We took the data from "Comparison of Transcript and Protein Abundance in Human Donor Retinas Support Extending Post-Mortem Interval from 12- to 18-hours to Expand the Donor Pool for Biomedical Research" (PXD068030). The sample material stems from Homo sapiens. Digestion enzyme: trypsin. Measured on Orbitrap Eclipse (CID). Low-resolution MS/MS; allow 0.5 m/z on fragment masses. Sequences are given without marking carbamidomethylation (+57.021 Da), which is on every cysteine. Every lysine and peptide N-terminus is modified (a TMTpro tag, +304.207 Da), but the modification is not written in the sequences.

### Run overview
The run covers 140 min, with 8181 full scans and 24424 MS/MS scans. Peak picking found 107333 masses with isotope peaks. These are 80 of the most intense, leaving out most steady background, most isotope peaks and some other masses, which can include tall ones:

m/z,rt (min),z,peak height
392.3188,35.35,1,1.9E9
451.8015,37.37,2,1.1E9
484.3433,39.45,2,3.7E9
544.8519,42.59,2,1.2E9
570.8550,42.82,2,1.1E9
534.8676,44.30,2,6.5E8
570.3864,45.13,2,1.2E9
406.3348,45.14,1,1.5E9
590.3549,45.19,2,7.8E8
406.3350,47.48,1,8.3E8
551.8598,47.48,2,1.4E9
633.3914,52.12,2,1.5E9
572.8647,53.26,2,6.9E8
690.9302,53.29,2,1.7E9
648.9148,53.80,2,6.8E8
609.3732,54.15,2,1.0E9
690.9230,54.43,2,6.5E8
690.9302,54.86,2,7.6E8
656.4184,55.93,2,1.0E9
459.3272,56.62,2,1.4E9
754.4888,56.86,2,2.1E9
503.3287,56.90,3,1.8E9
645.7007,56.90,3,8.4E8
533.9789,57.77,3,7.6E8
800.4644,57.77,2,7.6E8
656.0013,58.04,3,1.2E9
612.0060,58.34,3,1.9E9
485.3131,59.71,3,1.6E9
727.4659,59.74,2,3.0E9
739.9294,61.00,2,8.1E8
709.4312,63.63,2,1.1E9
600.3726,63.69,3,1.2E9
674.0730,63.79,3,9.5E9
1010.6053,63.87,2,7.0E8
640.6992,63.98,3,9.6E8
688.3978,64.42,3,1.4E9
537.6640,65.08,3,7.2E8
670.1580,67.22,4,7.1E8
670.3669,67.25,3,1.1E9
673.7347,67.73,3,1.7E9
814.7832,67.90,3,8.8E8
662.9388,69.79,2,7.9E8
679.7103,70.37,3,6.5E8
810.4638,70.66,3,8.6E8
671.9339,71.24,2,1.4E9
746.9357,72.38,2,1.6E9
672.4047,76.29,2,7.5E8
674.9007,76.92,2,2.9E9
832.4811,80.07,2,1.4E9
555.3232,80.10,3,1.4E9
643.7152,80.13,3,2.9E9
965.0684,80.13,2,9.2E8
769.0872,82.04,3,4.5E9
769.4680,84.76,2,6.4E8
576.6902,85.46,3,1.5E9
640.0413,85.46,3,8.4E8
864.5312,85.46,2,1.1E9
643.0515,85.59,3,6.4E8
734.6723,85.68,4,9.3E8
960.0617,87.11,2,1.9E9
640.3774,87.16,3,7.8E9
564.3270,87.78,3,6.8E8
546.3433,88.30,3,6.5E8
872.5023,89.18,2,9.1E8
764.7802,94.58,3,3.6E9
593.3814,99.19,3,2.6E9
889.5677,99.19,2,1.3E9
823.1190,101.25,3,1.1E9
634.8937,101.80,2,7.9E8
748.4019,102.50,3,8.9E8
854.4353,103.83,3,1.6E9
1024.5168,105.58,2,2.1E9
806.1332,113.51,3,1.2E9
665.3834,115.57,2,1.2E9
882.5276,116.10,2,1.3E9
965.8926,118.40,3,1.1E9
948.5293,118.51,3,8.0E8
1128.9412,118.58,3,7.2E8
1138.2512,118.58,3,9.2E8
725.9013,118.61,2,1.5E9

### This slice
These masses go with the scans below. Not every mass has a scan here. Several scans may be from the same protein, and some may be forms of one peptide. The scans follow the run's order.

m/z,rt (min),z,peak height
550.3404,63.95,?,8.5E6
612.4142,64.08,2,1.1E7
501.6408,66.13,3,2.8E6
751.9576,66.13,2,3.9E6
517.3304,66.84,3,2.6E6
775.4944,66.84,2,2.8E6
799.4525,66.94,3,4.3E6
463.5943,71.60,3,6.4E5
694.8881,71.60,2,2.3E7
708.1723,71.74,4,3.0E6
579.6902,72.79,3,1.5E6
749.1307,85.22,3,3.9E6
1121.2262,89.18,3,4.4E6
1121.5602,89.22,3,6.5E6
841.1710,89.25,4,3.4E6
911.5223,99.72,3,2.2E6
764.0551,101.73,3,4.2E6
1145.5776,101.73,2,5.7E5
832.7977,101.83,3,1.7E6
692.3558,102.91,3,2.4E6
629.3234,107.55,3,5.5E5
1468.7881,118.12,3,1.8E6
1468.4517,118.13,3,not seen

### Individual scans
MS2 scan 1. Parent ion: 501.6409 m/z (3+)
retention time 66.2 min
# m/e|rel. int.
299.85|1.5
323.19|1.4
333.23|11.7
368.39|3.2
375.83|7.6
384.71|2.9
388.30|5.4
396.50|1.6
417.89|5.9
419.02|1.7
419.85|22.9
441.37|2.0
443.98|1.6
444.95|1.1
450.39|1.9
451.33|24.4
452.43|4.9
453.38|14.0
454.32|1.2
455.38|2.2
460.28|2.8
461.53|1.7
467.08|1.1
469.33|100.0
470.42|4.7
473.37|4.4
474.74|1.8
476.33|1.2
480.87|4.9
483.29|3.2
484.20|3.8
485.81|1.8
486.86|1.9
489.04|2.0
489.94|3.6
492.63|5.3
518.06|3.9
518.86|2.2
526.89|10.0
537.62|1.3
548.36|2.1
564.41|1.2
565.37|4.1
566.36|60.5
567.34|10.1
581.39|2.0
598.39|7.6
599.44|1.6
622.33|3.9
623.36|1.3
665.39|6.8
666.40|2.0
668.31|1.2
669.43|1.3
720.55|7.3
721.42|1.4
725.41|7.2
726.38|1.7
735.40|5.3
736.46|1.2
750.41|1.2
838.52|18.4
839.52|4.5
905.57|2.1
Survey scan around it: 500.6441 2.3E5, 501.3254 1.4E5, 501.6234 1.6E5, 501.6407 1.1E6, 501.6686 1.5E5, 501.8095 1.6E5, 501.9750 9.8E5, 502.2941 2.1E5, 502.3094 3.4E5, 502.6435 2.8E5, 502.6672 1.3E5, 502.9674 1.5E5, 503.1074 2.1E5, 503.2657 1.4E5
Proposed sequence: YLSGLVDK - very strong, 99%
Ion assignments: 333.23 y3²⁺, 419.85 b5²⁺, 451.33 y1, 452.43 y1+i, 469.33 b6²⁺, 526.89 b7²⁺, 548.36 y2-H2O, 566.36 y2, 567.34 y2+i, 581.39 b2, 665.39 y3, 666.40 y3+i, 725.41 b4, 726.38 b4+i, 838.52 b5, 839.52 b5+i, 905.57 y6-NH3

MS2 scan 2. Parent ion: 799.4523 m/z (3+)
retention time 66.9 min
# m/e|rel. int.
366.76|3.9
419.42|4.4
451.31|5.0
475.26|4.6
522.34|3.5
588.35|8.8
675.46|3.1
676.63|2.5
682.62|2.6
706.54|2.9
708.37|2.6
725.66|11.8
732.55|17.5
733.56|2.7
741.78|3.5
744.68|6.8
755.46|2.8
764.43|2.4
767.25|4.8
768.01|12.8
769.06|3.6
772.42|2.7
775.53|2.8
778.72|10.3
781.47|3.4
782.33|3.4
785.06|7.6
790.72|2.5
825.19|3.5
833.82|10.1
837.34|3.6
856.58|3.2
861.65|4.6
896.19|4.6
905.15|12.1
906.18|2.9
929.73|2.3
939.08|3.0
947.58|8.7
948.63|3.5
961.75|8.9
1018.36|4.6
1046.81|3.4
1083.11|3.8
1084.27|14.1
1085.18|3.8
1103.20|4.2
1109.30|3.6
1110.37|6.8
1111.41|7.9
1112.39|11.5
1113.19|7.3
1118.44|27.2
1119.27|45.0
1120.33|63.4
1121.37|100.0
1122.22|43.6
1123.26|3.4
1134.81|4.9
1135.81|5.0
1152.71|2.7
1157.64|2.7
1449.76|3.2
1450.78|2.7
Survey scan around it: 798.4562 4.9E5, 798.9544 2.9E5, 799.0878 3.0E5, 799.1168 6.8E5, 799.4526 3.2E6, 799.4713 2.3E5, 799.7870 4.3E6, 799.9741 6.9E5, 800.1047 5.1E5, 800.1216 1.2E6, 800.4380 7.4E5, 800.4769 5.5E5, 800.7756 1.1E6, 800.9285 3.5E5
Proposed sequence: GLLSQGSPLSWEETKR - very strong, 98%
Ion assignments: 475.26 b2, 588.35 b3, 675.46 b4, 708.37 y3, 725.66 y9²⁺, 861.65 y12²⁺, 905.15 y13²⁺, 947.58 b7, 961.75 y14²⁺, 1152.71 y6, 1157.64 b9, 1449.76 y9, 1450.78 y9+i

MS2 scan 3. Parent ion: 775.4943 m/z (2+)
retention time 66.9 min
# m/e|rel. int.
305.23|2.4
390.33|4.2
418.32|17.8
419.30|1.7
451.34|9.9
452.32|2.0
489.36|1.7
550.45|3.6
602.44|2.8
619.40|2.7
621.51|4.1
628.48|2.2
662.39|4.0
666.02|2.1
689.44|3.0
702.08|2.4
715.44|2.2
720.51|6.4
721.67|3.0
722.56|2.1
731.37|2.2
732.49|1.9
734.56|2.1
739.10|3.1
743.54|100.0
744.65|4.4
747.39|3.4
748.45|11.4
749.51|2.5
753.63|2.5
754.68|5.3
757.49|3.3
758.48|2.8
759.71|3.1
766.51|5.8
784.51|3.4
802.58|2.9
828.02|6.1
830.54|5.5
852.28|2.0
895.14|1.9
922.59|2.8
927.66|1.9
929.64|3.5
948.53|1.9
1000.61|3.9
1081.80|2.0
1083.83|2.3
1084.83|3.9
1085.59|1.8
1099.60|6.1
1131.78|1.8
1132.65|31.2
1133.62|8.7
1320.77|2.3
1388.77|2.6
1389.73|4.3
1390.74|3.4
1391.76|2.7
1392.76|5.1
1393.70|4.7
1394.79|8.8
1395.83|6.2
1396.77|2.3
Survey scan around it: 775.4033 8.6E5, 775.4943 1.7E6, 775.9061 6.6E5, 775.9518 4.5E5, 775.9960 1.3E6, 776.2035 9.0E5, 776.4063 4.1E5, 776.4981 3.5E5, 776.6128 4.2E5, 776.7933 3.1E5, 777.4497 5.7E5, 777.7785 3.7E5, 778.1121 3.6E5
Proposed sequence: LPLSDVAVK - very strong, 99%
Ion assignments: 390.33 a1, 418.32 b1, 419.30 b1+i, 451.34 y1, 452.32 y1+i, 550.45 y2, 621.51 y3, 628.48 b3, 715.44 b4, 720.51 y4, 721.67 y4+i, 766.51 parent-H2O²⁺, 830.54 b5, 922.59 y6, 929.64 b6, 1000.61 b7, 1099.60 b8, 1132.65 y8, 1133.62 y8+i

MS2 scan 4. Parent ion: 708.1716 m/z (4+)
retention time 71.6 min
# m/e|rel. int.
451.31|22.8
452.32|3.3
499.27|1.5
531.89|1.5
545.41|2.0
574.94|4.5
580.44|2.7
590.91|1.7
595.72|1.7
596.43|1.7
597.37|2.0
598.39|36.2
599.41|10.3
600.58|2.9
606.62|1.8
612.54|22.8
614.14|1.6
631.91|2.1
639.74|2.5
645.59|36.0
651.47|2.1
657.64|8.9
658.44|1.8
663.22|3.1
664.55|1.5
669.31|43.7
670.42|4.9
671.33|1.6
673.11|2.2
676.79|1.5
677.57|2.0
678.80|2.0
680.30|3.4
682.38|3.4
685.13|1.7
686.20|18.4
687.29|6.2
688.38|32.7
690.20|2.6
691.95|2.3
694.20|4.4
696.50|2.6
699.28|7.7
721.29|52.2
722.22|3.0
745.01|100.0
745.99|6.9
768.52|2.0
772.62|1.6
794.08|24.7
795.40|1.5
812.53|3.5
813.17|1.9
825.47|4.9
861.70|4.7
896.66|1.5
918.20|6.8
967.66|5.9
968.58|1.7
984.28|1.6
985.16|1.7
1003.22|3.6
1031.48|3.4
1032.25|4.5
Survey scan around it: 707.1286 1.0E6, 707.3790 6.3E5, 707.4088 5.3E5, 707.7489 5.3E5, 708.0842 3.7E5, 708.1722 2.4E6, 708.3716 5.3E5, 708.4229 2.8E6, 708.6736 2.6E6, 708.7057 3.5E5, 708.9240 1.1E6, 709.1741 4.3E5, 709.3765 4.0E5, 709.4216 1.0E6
Proposed sequence: KVQGGALEDSQLVAGVAFK - very strong, 99%
Ion assignments: 451.31 y1, 452.32 y1+i, 598.39 y2, 599.41 y2+i, 669.31 y3, 670.42 y3+i, 745.01 b9-H2O²⁺, 768.52 y4, 825.47 y5, 861.70 b11²⁺, 918.20 b12²⁺, 967.66 b13²⁺, 1003.22 b14²⁺

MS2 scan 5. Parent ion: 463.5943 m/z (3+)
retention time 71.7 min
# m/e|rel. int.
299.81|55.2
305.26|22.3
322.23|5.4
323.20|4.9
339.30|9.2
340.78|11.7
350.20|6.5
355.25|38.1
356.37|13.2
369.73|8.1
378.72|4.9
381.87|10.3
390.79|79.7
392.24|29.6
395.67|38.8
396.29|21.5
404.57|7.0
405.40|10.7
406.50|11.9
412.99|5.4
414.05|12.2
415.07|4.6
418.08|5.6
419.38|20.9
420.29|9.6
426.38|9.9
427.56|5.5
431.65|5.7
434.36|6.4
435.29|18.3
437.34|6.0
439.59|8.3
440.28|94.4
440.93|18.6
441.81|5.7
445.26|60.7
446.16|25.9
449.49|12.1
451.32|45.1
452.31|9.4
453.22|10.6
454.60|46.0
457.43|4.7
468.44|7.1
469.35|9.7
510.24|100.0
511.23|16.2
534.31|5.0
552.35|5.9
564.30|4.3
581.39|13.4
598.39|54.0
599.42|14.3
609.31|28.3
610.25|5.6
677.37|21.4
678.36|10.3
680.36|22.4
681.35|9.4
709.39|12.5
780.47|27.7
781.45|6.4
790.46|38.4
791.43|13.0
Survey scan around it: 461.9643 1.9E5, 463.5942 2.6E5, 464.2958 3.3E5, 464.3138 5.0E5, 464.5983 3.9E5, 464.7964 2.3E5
Proposed sequence: YLQAVGMFR - very strong, 99%
Ion assignments: 305.26 y5²⁺ or y2-NH3, 322.23 y2, 340.78 y6²⁺, 381.87 b4-H2O²⁺, 390.79 b4²⁺, 440.28 a1 or b5²⁺, 453.22 y3, 510.24 y4, 511.23 y4+i, 534.31 b7²⁺, 581.39 b2, 609.31 y5, 610.25 y5+i, 680.36 y6, 681.35 y6+i, 709.39 b3, 780.47 b4, 781.45 b4+i

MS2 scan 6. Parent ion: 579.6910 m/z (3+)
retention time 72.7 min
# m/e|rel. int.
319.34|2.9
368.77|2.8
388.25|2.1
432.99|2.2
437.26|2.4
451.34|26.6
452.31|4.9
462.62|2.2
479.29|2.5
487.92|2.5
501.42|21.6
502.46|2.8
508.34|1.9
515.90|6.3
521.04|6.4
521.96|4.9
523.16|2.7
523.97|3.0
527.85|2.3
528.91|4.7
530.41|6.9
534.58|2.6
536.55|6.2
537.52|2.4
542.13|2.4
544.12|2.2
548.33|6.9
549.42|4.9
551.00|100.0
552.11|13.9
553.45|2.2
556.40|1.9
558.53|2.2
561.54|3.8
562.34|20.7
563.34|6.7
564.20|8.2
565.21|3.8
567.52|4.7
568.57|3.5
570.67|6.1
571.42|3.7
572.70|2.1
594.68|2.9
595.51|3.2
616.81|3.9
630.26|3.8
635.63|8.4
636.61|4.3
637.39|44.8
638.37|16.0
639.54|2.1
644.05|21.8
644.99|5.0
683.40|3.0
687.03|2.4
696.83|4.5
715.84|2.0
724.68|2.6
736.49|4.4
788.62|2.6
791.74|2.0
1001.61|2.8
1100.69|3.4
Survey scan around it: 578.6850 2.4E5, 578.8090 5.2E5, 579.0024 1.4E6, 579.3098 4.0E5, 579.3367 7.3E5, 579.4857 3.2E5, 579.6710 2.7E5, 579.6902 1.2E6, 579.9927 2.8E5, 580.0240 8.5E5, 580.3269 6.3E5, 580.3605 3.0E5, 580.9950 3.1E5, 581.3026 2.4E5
Proposed sequence: ILVDQQVWK - strong, 95%
Ion assignments: 451.34 y1, 452.31 y1+i, 501.42 b6²⁺, 551.00 b7²⁺, 637.39 y2, 638.37 y2+i, 644.05 b8²⁺, 736.49 y3, 1001.61 b6, 1100.69 b7

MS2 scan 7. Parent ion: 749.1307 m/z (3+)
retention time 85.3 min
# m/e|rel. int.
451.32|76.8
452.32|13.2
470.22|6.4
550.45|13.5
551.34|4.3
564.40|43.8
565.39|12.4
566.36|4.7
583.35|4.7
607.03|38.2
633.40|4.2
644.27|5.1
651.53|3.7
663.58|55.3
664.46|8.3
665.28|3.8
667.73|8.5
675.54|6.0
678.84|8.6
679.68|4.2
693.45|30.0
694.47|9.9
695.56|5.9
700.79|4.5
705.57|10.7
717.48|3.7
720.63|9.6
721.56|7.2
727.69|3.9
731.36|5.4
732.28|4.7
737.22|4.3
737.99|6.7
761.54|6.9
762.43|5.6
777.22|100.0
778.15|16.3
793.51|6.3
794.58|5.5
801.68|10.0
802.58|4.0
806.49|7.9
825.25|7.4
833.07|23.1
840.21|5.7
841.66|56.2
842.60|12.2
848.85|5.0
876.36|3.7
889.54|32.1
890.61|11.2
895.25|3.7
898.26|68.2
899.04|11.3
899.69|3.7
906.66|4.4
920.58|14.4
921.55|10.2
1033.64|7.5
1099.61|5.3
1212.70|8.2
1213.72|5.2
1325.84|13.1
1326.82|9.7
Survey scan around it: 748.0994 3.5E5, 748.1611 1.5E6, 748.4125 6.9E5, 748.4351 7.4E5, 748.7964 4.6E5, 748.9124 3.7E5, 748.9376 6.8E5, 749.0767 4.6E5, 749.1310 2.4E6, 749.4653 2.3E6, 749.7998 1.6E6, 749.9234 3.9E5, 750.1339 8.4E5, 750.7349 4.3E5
Proposed sequence: SQLQQPLLINLEIK - very strong, 99%
Ion assignments: 451.32 y1, 452.32 y1+i, 550.45 b7²⁺, 564.40 y2, 565.39 y2+i, 607.03 b8²⁺, 633.40 b3, 663.58 b9²⁺, 675.54 y3-H2O, 678.84 y9²⁺, 693.45 y3, 694.47 y3+i, 720.63 b10²⁺, 761.54 b4, 777.22 b11²⁺, 806.49 y4, 841.66 b12²⁺, 889.54 b5, 890.61 b5+i, 898.26 b13²⁺, 920.58 y5, 921.55 y5+i, 1033.64 y6, 1099.61 b7, 1212.70 b8, 1213.72 b8+i, 1325.84 b9, 1326.82 b9+i

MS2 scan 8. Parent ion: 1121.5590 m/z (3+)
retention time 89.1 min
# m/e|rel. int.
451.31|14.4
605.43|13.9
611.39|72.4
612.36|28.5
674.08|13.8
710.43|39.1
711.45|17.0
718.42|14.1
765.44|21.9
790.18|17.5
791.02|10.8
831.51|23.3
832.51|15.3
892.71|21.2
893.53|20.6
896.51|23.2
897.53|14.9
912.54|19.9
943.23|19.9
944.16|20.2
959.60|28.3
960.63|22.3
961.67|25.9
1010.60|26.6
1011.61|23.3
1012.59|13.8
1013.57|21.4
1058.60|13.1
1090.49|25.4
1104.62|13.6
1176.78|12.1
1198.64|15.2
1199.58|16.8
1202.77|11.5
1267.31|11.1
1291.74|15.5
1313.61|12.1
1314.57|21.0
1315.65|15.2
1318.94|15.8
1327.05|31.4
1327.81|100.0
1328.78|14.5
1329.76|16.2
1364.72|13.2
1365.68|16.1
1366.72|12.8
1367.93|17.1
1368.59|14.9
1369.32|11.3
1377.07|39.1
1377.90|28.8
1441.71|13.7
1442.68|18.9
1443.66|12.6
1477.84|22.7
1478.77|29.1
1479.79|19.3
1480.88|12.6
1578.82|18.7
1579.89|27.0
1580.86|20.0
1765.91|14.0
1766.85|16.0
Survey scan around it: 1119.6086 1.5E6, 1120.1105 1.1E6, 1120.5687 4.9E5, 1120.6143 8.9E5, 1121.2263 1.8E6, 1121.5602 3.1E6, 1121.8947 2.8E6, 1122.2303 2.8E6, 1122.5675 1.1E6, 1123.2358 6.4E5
Proposed sequence: VWQIQSCSALTGEGVQDGMNWVCK via the M+1 peak - weak, 45%; else VWQIQSCSALTGEGVQDGMN(deam)WVCK - very weak, 15%; else VWQIQSCSALTGEGVQ(deam)DGMNWVCK - very weak, 10%; else another sequence or form - very weak, 30%
Ion assignments for the leading candidate: 451.31 y1, 611.39 y2, 612.36 y2+i, 710.43 y3, 711.45 y3+i, 718.42 b3, 831.51 b4, 832.51 b4+i, 892.71 y13²⁺, 896.51 y4, 897.53 y4+i, 943.23 y14²⁺, 959.60 b5, 1010.60 y5, 1176.78 b19²⁺, 1198.64 y7, 1313.61 y8, 1327.05 b21²⁺, 1364.72 b9, 1441.71 y9, 1477.84 b10, 1578.82 b11, 1765.91 y13-H2O, 1766.85 y13-H2O+i

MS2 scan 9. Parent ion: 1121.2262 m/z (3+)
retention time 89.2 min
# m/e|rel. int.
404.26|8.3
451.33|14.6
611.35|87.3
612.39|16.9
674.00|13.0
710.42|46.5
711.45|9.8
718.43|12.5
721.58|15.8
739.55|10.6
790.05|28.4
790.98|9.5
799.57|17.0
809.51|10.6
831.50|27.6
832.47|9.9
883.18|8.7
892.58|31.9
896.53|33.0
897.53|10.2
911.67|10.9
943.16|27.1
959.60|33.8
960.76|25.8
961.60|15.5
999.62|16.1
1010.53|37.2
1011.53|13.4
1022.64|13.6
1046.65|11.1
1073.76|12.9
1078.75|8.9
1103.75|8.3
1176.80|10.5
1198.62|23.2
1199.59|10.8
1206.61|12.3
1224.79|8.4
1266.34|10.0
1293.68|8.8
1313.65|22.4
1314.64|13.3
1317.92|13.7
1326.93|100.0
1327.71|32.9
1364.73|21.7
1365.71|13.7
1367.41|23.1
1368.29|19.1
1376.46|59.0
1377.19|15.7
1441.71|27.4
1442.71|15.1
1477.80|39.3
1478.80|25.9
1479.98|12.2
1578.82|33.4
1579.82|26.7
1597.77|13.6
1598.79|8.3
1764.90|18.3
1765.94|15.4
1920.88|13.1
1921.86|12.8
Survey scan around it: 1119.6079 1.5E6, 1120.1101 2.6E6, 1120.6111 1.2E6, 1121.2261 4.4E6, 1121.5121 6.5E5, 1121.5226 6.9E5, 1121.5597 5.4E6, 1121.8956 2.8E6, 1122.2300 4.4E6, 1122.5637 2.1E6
Proposed sequence: VWQIQSCSALTGEGVQDGMNWVCK - very strong, 99%
Ion assignments: 404.26 b1, 451.33 y1, 611.35 y2, 612.39 y2+i, 710.42 y3, 711.45 y3+i, 718.43 b3, 721.58 y9²⁺, 739.55 b10²⁺, 790.05 b11²⁺, 799.57 y11²⁺, 809.51 b12-H2O²⁺, 831.50 b4, 832.47 b4+i, 883.18 b13²⁺, 892.58 y13²⁺, 896.53 y4, 897.53 y4+i, 911.67 b14²⁺, 943.16 y14²⁺, 959.60 b5, 960.76 b5+i, 999.62 y15²⁺, 1010.53 y5, 1011.53 y5+i, 1046.65 b6, 1073.76 b17-H2O²⁺, 1078.75 y17²⁺, 1176.80 b19²⁺, 1198.62 y7, 1199.59 y7+i, 1206.61 b7, 1224.79 b20-H2O²⁺, 1266.34 y20²⁺, 1293.68 b8, 1313.65 y8, 1314.64 y8+i, 1326.93 b21²⁺, 1364.73 b9, 1365.71 b9+i, 1367.41 b22-H2O²⁺, 1376.46 b22²⁺, 1441.71 y9, 1442.71 y9+i, 1477.80 b10, 1478.80 b10+i, 1578.82 b11, 1597.77 y11, 1598.79 y11+i, 1764.90 b13, 1765.94 b13+i, 1920.88 b15, 1921.86 b15+i

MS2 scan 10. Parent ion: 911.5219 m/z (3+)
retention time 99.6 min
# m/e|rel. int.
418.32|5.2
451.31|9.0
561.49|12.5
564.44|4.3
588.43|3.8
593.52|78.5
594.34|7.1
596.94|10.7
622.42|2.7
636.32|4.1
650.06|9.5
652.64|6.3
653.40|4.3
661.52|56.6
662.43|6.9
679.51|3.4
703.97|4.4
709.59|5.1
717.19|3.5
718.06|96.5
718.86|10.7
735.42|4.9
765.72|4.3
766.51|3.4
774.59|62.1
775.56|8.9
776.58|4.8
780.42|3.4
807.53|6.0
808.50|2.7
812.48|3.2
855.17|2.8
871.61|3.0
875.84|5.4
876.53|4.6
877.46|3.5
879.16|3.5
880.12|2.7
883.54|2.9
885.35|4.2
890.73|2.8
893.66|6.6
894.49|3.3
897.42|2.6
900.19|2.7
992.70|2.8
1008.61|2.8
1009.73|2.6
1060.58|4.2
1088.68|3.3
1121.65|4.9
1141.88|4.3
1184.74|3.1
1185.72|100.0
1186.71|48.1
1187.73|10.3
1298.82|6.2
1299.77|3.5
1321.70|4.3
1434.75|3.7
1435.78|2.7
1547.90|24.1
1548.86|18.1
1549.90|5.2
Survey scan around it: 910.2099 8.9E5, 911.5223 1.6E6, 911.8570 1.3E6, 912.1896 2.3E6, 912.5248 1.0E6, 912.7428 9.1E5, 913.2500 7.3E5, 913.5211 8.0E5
Proposed sequence: ISMSGNNLAEILPPALQDIK - very strong, 99%
Ion assignments: 418.32 b1, 451.31 y1, 561.49 b8²⁺, 564.44 y2, 593.52 y8²⁺, 596.94 b9²⁺, 636.32 b3, 650.06 y9²⁺, 661.52 b10²⁺, 679.51 y3, 718.06 b11²⁺, 774.59 b12²⁺, 780.42 b5, 807.53 y4, 808.50 y4+i, 871.61 b14²⁺, 876.53 b6-H2O, 1008.61 b7, 1088.68 y7, 1121.65 b8, 1185.72 y8, 1186.71 y8+i, 1298.82 y9, 1299.77 y9+i, 1321.70 b10, 1434.75 b11, 1435.78 b11+i, 1547.90 b12, 1548.86 b12+i

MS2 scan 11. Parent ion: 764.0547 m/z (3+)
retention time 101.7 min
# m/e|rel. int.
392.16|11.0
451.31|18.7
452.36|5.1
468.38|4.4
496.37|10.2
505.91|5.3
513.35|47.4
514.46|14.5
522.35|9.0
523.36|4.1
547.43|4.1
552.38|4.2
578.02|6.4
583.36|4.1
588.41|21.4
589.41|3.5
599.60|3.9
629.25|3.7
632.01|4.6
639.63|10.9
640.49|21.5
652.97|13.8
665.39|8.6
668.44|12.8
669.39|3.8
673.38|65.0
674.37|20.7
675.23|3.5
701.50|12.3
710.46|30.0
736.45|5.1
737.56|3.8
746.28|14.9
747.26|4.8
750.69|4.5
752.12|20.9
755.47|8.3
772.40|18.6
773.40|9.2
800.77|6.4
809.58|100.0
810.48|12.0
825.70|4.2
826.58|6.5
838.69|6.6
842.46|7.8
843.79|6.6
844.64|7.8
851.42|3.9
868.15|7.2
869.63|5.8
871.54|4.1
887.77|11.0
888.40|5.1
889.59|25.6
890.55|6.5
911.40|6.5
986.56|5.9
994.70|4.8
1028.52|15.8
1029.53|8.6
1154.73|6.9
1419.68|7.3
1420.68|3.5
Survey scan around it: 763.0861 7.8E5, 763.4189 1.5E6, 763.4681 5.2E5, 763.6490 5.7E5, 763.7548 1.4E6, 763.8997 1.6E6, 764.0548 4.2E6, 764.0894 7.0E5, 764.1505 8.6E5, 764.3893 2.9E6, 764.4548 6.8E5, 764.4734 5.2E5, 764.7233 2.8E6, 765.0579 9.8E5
Proposed sequence: SYLSSWFEDVVCPIQR - very strong, 99%
Ion assignments: 392.16 b1, 496.37 y4-NH3, 513.35 y4, 514.46 y4+i, 588.41 b7²⁺, 632.01 y10²⁺, 640.49 a3, 652.97 b8²⁺, 668.44 b3, 669.39 b3+i, 673.38 y5, 674.37 y5+i, 701.50 b9-H2O²⁺, 710.46 b9²⁺, 755.47 b4, 772.40 y6, 773.40 y6+i, 809.58 b11²⁺, 842.46 b5, 871.54 y7, 889.59 b12²⁺, 986.56 y8, 994.70 b14²⁺, 1028.52 b6, 1029.53 b6+i, 1419.68 b9, 1420.68 b9+i

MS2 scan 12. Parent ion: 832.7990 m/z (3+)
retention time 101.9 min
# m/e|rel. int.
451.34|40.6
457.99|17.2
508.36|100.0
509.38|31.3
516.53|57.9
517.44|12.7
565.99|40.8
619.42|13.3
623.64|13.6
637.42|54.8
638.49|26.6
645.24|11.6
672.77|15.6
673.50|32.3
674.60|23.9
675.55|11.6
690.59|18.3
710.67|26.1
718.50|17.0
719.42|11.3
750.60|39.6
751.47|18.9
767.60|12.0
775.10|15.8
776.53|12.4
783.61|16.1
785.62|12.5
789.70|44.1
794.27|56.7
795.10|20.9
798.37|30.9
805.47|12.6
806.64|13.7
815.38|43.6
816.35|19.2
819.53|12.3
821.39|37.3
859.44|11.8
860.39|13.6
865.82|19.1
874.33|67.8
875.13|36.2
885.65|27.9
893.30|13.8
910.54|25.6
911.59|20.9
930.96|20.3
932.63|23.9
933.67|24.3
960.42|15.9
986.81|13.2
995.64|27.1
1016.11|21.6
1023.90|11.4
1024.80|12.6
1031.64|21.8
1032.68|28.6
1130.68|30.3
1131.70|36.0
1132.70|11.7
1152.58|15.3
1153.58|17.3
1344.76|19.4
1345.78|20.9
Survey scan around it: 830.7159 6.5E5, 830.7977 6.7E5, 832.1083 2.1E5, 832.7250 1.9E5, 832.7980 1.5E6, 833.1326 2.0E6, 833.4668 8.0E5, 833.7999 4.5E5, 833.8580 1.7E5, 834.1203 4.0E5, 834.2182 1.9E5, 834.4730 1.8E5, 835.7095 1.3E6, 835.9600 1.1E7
Proposed sequence: QWVTLVVDVNQCLEGK - very strong, 99%
Ion assignments: 451.34 y1, 508.36 y2, 509.38 y2+i, 516.53 b6²⁺, 565.99 b7²⁺, 619.42 b2, 623.64 b8²⁺, 637.42 y3, 638.49 y3+i, 718.50 b3, 750.60 y4, 751.47 y4+i, 794.27 b11²⁺, 819.53 b4, 874.33 b12²⁺, 910.54 y5, 932.63 b5, 1031.64 b6, 1032.68 y15²⁺, 1130.68 b7, 1152.58 y7, 1344.76 b9

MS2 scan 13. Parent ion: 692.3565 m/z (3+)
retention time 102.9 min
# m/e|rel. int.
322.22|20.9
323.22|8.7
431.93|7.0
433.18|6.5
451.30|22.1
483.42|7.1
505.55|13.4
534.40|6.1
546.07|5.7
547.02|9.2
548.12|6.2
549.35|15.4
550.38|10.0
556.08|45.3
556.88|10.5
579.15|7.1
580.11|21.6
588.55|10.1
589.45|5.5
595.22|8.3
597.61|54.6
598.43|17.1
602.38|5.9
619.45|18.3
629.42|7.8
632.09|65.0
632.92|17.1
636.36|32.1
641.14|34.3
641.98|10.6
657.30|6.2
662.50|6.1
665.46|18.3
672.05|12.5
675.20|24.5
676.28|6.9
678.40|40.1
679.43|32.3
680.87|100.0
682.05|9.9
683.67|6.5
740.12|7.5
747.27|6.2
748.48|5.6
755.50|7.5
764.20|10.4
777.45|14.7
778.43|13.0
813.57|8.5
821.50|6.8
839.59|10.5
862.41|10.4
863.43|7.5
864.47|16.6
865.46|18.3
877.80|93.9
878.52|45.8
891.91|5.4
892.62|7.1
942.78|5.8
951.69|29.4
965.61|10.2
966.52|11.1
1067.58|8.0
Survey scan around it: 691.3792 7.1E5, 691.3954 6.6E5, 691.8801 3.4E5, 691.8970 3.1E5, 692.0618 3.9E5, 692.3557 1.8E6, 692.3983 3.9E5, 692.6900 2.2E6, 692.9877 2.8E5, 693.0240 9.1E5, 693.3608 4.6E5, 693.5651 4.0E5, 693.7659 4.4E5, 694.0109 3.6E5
Proposed sequence: QWQDFTTSVENLFR - strong, 90%
Ion assignments: 322.22 y2, 483.42 y8²⁺, 549.35 y4, 597.61 b7-H2O²⁺, 602.38 b2-NH3, 619.45 b2, 641.14 b8-H2O²⁺, 678.40 y5, 764.20 b10²⁺, 777.45 y6, 862.41 b4, 864.47 y7, 877.80 b12²⁺, 965.61 y8

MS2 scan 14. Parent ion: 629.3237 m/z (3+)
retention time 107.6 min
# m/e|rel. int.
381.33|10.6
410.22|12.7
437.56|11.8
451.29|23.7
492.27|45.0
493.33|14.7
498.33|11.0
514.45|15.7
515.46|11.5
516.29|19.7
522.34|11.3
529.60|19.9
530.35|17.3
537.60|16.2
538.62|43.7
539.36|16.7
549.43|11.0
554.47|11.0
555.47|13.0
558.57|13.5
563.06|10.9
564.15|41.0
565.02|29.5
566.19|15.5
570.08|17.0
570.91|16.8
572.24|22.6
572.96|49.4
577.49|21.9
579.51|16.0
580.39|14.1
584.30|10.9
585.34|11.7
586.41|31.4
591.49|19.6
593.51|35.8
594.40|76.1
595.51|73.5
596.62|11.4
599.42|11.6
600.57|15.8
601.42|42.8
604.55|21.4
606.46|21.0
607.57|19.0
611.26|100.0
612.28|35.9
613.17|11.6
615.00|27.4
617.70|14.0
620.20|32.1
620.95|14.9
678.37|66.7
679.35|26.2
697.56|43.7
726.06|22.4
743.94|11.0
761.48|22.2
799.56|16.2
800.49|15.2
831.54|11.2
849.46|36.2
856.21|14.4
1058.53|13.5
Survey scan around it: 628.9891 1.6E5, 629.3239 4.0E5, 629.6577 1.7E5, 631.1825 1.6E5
Proposed sequence: LEDVLDSMWGM(ox)LR via the M+1 peak - weak, 60%; else another sequence or form - weak, 40%
Ion assignments: 492.27 y4, 493.33 y4+i, 538.62 b7²⁺, 563.06 y9²⁺, 604.55 b8²⁺, 678.37 y5, 679.35 y5+i, 697.56 b9²⁺, 761.48 b4, 799.56 b11²⁺, 856.21 b12²⁺

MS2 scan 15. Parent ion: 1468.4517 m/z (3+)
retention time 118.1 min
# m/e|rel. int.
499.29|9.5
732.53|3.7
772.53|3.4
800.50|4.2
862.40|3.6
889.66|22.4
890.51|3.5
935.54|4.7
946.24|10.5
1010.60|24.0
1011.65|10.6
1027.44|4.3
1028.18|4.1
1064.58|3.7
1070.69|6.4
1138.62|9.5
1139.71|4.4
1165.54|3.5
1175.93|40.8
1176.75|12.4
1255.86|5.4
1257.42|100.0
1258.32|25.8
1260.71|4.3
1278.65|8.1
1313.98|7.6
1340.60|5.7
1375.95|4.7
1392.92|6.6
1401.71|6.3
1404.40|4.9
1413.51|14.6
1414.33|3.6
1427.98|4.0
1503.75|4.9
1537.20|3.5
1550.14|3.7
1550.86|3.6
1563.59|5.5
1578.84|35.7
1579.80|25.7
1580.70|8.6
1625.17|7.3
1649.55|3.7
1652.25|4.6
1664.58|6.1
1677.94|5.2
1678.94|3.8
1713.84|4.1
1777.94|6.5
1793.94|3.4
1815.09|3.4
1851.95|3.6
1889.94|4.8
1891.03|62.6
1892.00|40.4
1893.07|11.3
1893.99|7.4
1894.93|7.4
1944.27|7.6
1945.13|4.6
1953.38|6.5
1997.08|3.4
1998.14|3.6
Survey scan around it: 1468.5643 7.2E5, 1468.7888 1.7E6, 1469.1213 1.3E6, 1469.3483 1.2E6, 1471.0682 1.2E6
Proposed sequence: AWQTATTTLNASNLIYPIFVTDVPDDIQPITSLPGVAR - strong, 90%
Ion assignments: 499.29 y5, 800.50 y8, 862.40 b5, 889.66 b14²⁺, 935.54 a6, 946.24 b15²⁺, 1010.60 y10, 1011.65 y10+i, 1064.58 b7, 1070.69 y20²⁺, 1138.62 y11, 1139.71 y11+i, 1165.54 b8, 1175.93 y22²⁺, 1255.86 b20²⁺, 1257.42 y23²⁺, 1260.71 b9-H2O, 1278.65 b9, 1313.98 y24²⁺, 1404.40 b23-H2O²⁺, 1413.51 b23²⁺, 1550.86 b12, 1563.59 y29²⁺, 1578.84 y15, 1579.80 y15+i, 1677.94 y16, 1678.94 y16+i, 1777.94 b14, 1891.03 b15, 1892.00 b15+i

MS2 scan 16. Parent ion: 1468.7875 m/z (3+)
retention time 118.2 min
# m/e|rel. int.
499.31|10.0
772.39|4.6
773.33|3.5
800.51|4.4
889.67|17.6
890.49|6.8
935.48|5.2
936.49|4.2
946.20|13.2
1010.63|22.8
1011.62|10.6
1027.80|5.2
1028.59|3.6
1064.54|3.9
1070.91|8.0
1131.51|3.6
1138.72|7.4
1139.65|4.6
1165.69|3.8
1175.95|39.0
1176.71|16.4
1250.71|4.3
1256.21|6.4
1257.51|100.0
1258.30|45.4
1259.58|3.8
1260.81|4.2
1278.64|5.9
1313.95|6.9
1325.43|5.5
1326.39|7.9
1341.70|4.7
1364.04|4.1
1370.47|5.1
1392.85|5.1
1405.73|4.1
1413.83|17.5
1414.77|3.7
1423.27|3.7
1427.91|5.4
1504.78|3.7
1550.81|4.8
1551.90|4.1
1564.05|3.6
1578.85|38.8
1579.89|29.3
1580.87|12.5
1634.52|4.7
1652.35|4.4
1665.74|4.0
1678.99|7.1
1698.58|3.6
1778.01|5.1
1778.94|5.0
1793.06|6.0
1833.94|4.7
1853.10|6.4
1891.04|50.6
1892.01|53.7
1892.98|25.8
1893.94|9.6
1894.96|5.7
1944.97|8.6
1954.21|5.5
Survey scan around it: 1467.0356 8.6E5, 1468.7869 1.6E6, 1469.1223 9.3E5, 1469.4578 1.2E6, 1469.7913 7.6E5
Proposed sequence: AWQTATTTLNASNLIYPIFVTDVPDDIQPITSLPGVAR via the M+1 peak - very weak, 35%; else AWQTATTTLNASN(deam)LIYPIFVTDVPDDIQPITSLPGVAR - very weak, 30%; else AWQTATTTLN(deam)ASNLIYPIFVTDVPDDIQPITSLPGVAR - very weak, 5%; else another sequence or form - very weak, 30%
Ion assignments for the leading candidate: 499.31 y5, 800.51 y8, 889.67 b14²⁺, 946.20 b15²⁺, 1010.63 y10, 1011.62 y10+i, 1064.54 b7, 1070.91 y20²⁺, 1138.72 y11, 1139.65 y11+i, 1165.69 b8, 1175.95 y22²⁺, 1250.71 a9, 1257.51 y23²⁺, 1278.64 b9, 1313.95 y24²⁺, 1370.47 y25²⁺, 1392.85 b10, 1550.81 b12, 1551.90 b12+i, 1578.85 y15, 1579.89 y15+i, 1778.01 b14, 1778.94 b14+i, 1793.06 y17, 1853.10 b31²⁺, 1891.04 b15, 1892.01 b15+i

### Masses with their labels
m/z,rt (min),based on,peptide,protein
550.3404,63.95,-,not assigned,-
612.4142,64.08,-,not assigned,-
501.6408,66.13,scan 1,YLSGLVDK,PI4KA
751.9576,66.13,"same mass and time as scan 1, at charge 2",YLSGLVDK,PI4KA
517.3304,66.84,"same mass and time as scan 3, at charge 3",LPLSDVAVK,SYNE2
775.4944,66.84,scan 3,LPLSDVAVK,SYNE2
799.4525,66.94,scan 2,GLLSQGSPLSWEETKR,GCLC
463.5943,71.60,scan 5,YLQAVGMFR,ACO1
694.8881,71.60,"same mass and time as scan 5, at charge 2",YLQAVGMFR,ACO1
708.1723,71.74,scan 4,KVQGGALEDSQLVAGVAFK,CCT7
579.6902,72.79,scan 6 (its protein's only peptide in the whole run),ILVDQQVWK,FASTKD2 (rests on one peptide)
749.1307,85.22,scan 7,SQLQQPLLINLEIK,SYNE2
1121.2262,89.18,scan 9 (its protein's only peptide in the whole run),VWQIQSCSALTGEGVQDGMNWVCK,ARL3 (rests on one peptide)
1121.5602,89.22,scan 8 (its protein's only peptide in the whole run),VWQIQSCSALTGEGVQDGMNWVCK via the M+1 peak (only a guess),"ARL3, if the peptide is right (rests on one peptide)"
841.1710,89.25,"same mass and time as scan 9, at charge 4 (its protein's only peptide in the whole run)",VWQIQSCSALTGEGVQDGMNWVCK,ARL3 (rests on one peptide)
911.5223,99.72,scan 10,ISMSGNNLAEILPPALQDIK,SYNE2
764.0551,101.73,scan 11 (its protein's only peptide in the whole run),SYLSSWFEDVVCPIQR,C17orf75 (rests on one peptide)
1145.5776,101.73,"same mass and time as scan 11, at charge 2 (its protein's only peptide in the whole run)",SYLSSWFEDVVCPIQR,C17orf75 (rests on one peptide)
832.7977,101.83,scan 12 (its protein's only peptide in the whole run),QWVTLVVDVNQCLEGK,IQGAP2 (rests on one peptide)
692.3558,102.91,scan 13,QWQDFTTSVENLFR,SYNE2
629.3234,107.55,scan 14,LEDVLDSMWGM(ox)LR via the M+1 peak (uncertain),"SYNE2, if the peptide is right"
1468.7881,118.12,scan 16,AWQTATTTLNASNLIYPIFVTDVPDDIQPITSLPGVAR via the M+1 peak (only a guess),"ALAD, if the peptide is right"
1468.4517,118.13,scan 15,AWQTATTTLNASNLIYPIFVTDVPDDIQPITSLPGVAR,ALAD

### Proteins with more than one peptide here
- Scans 3, 7, 10 and 13: 4 peptides of Nesprin-2 (SYNE2, Q8WXH0). These scans cover residues 3170-3183, 5414-5433, 5558-5566 and 5701-5714 of its 6885 residues. Scan 14 may belong here too.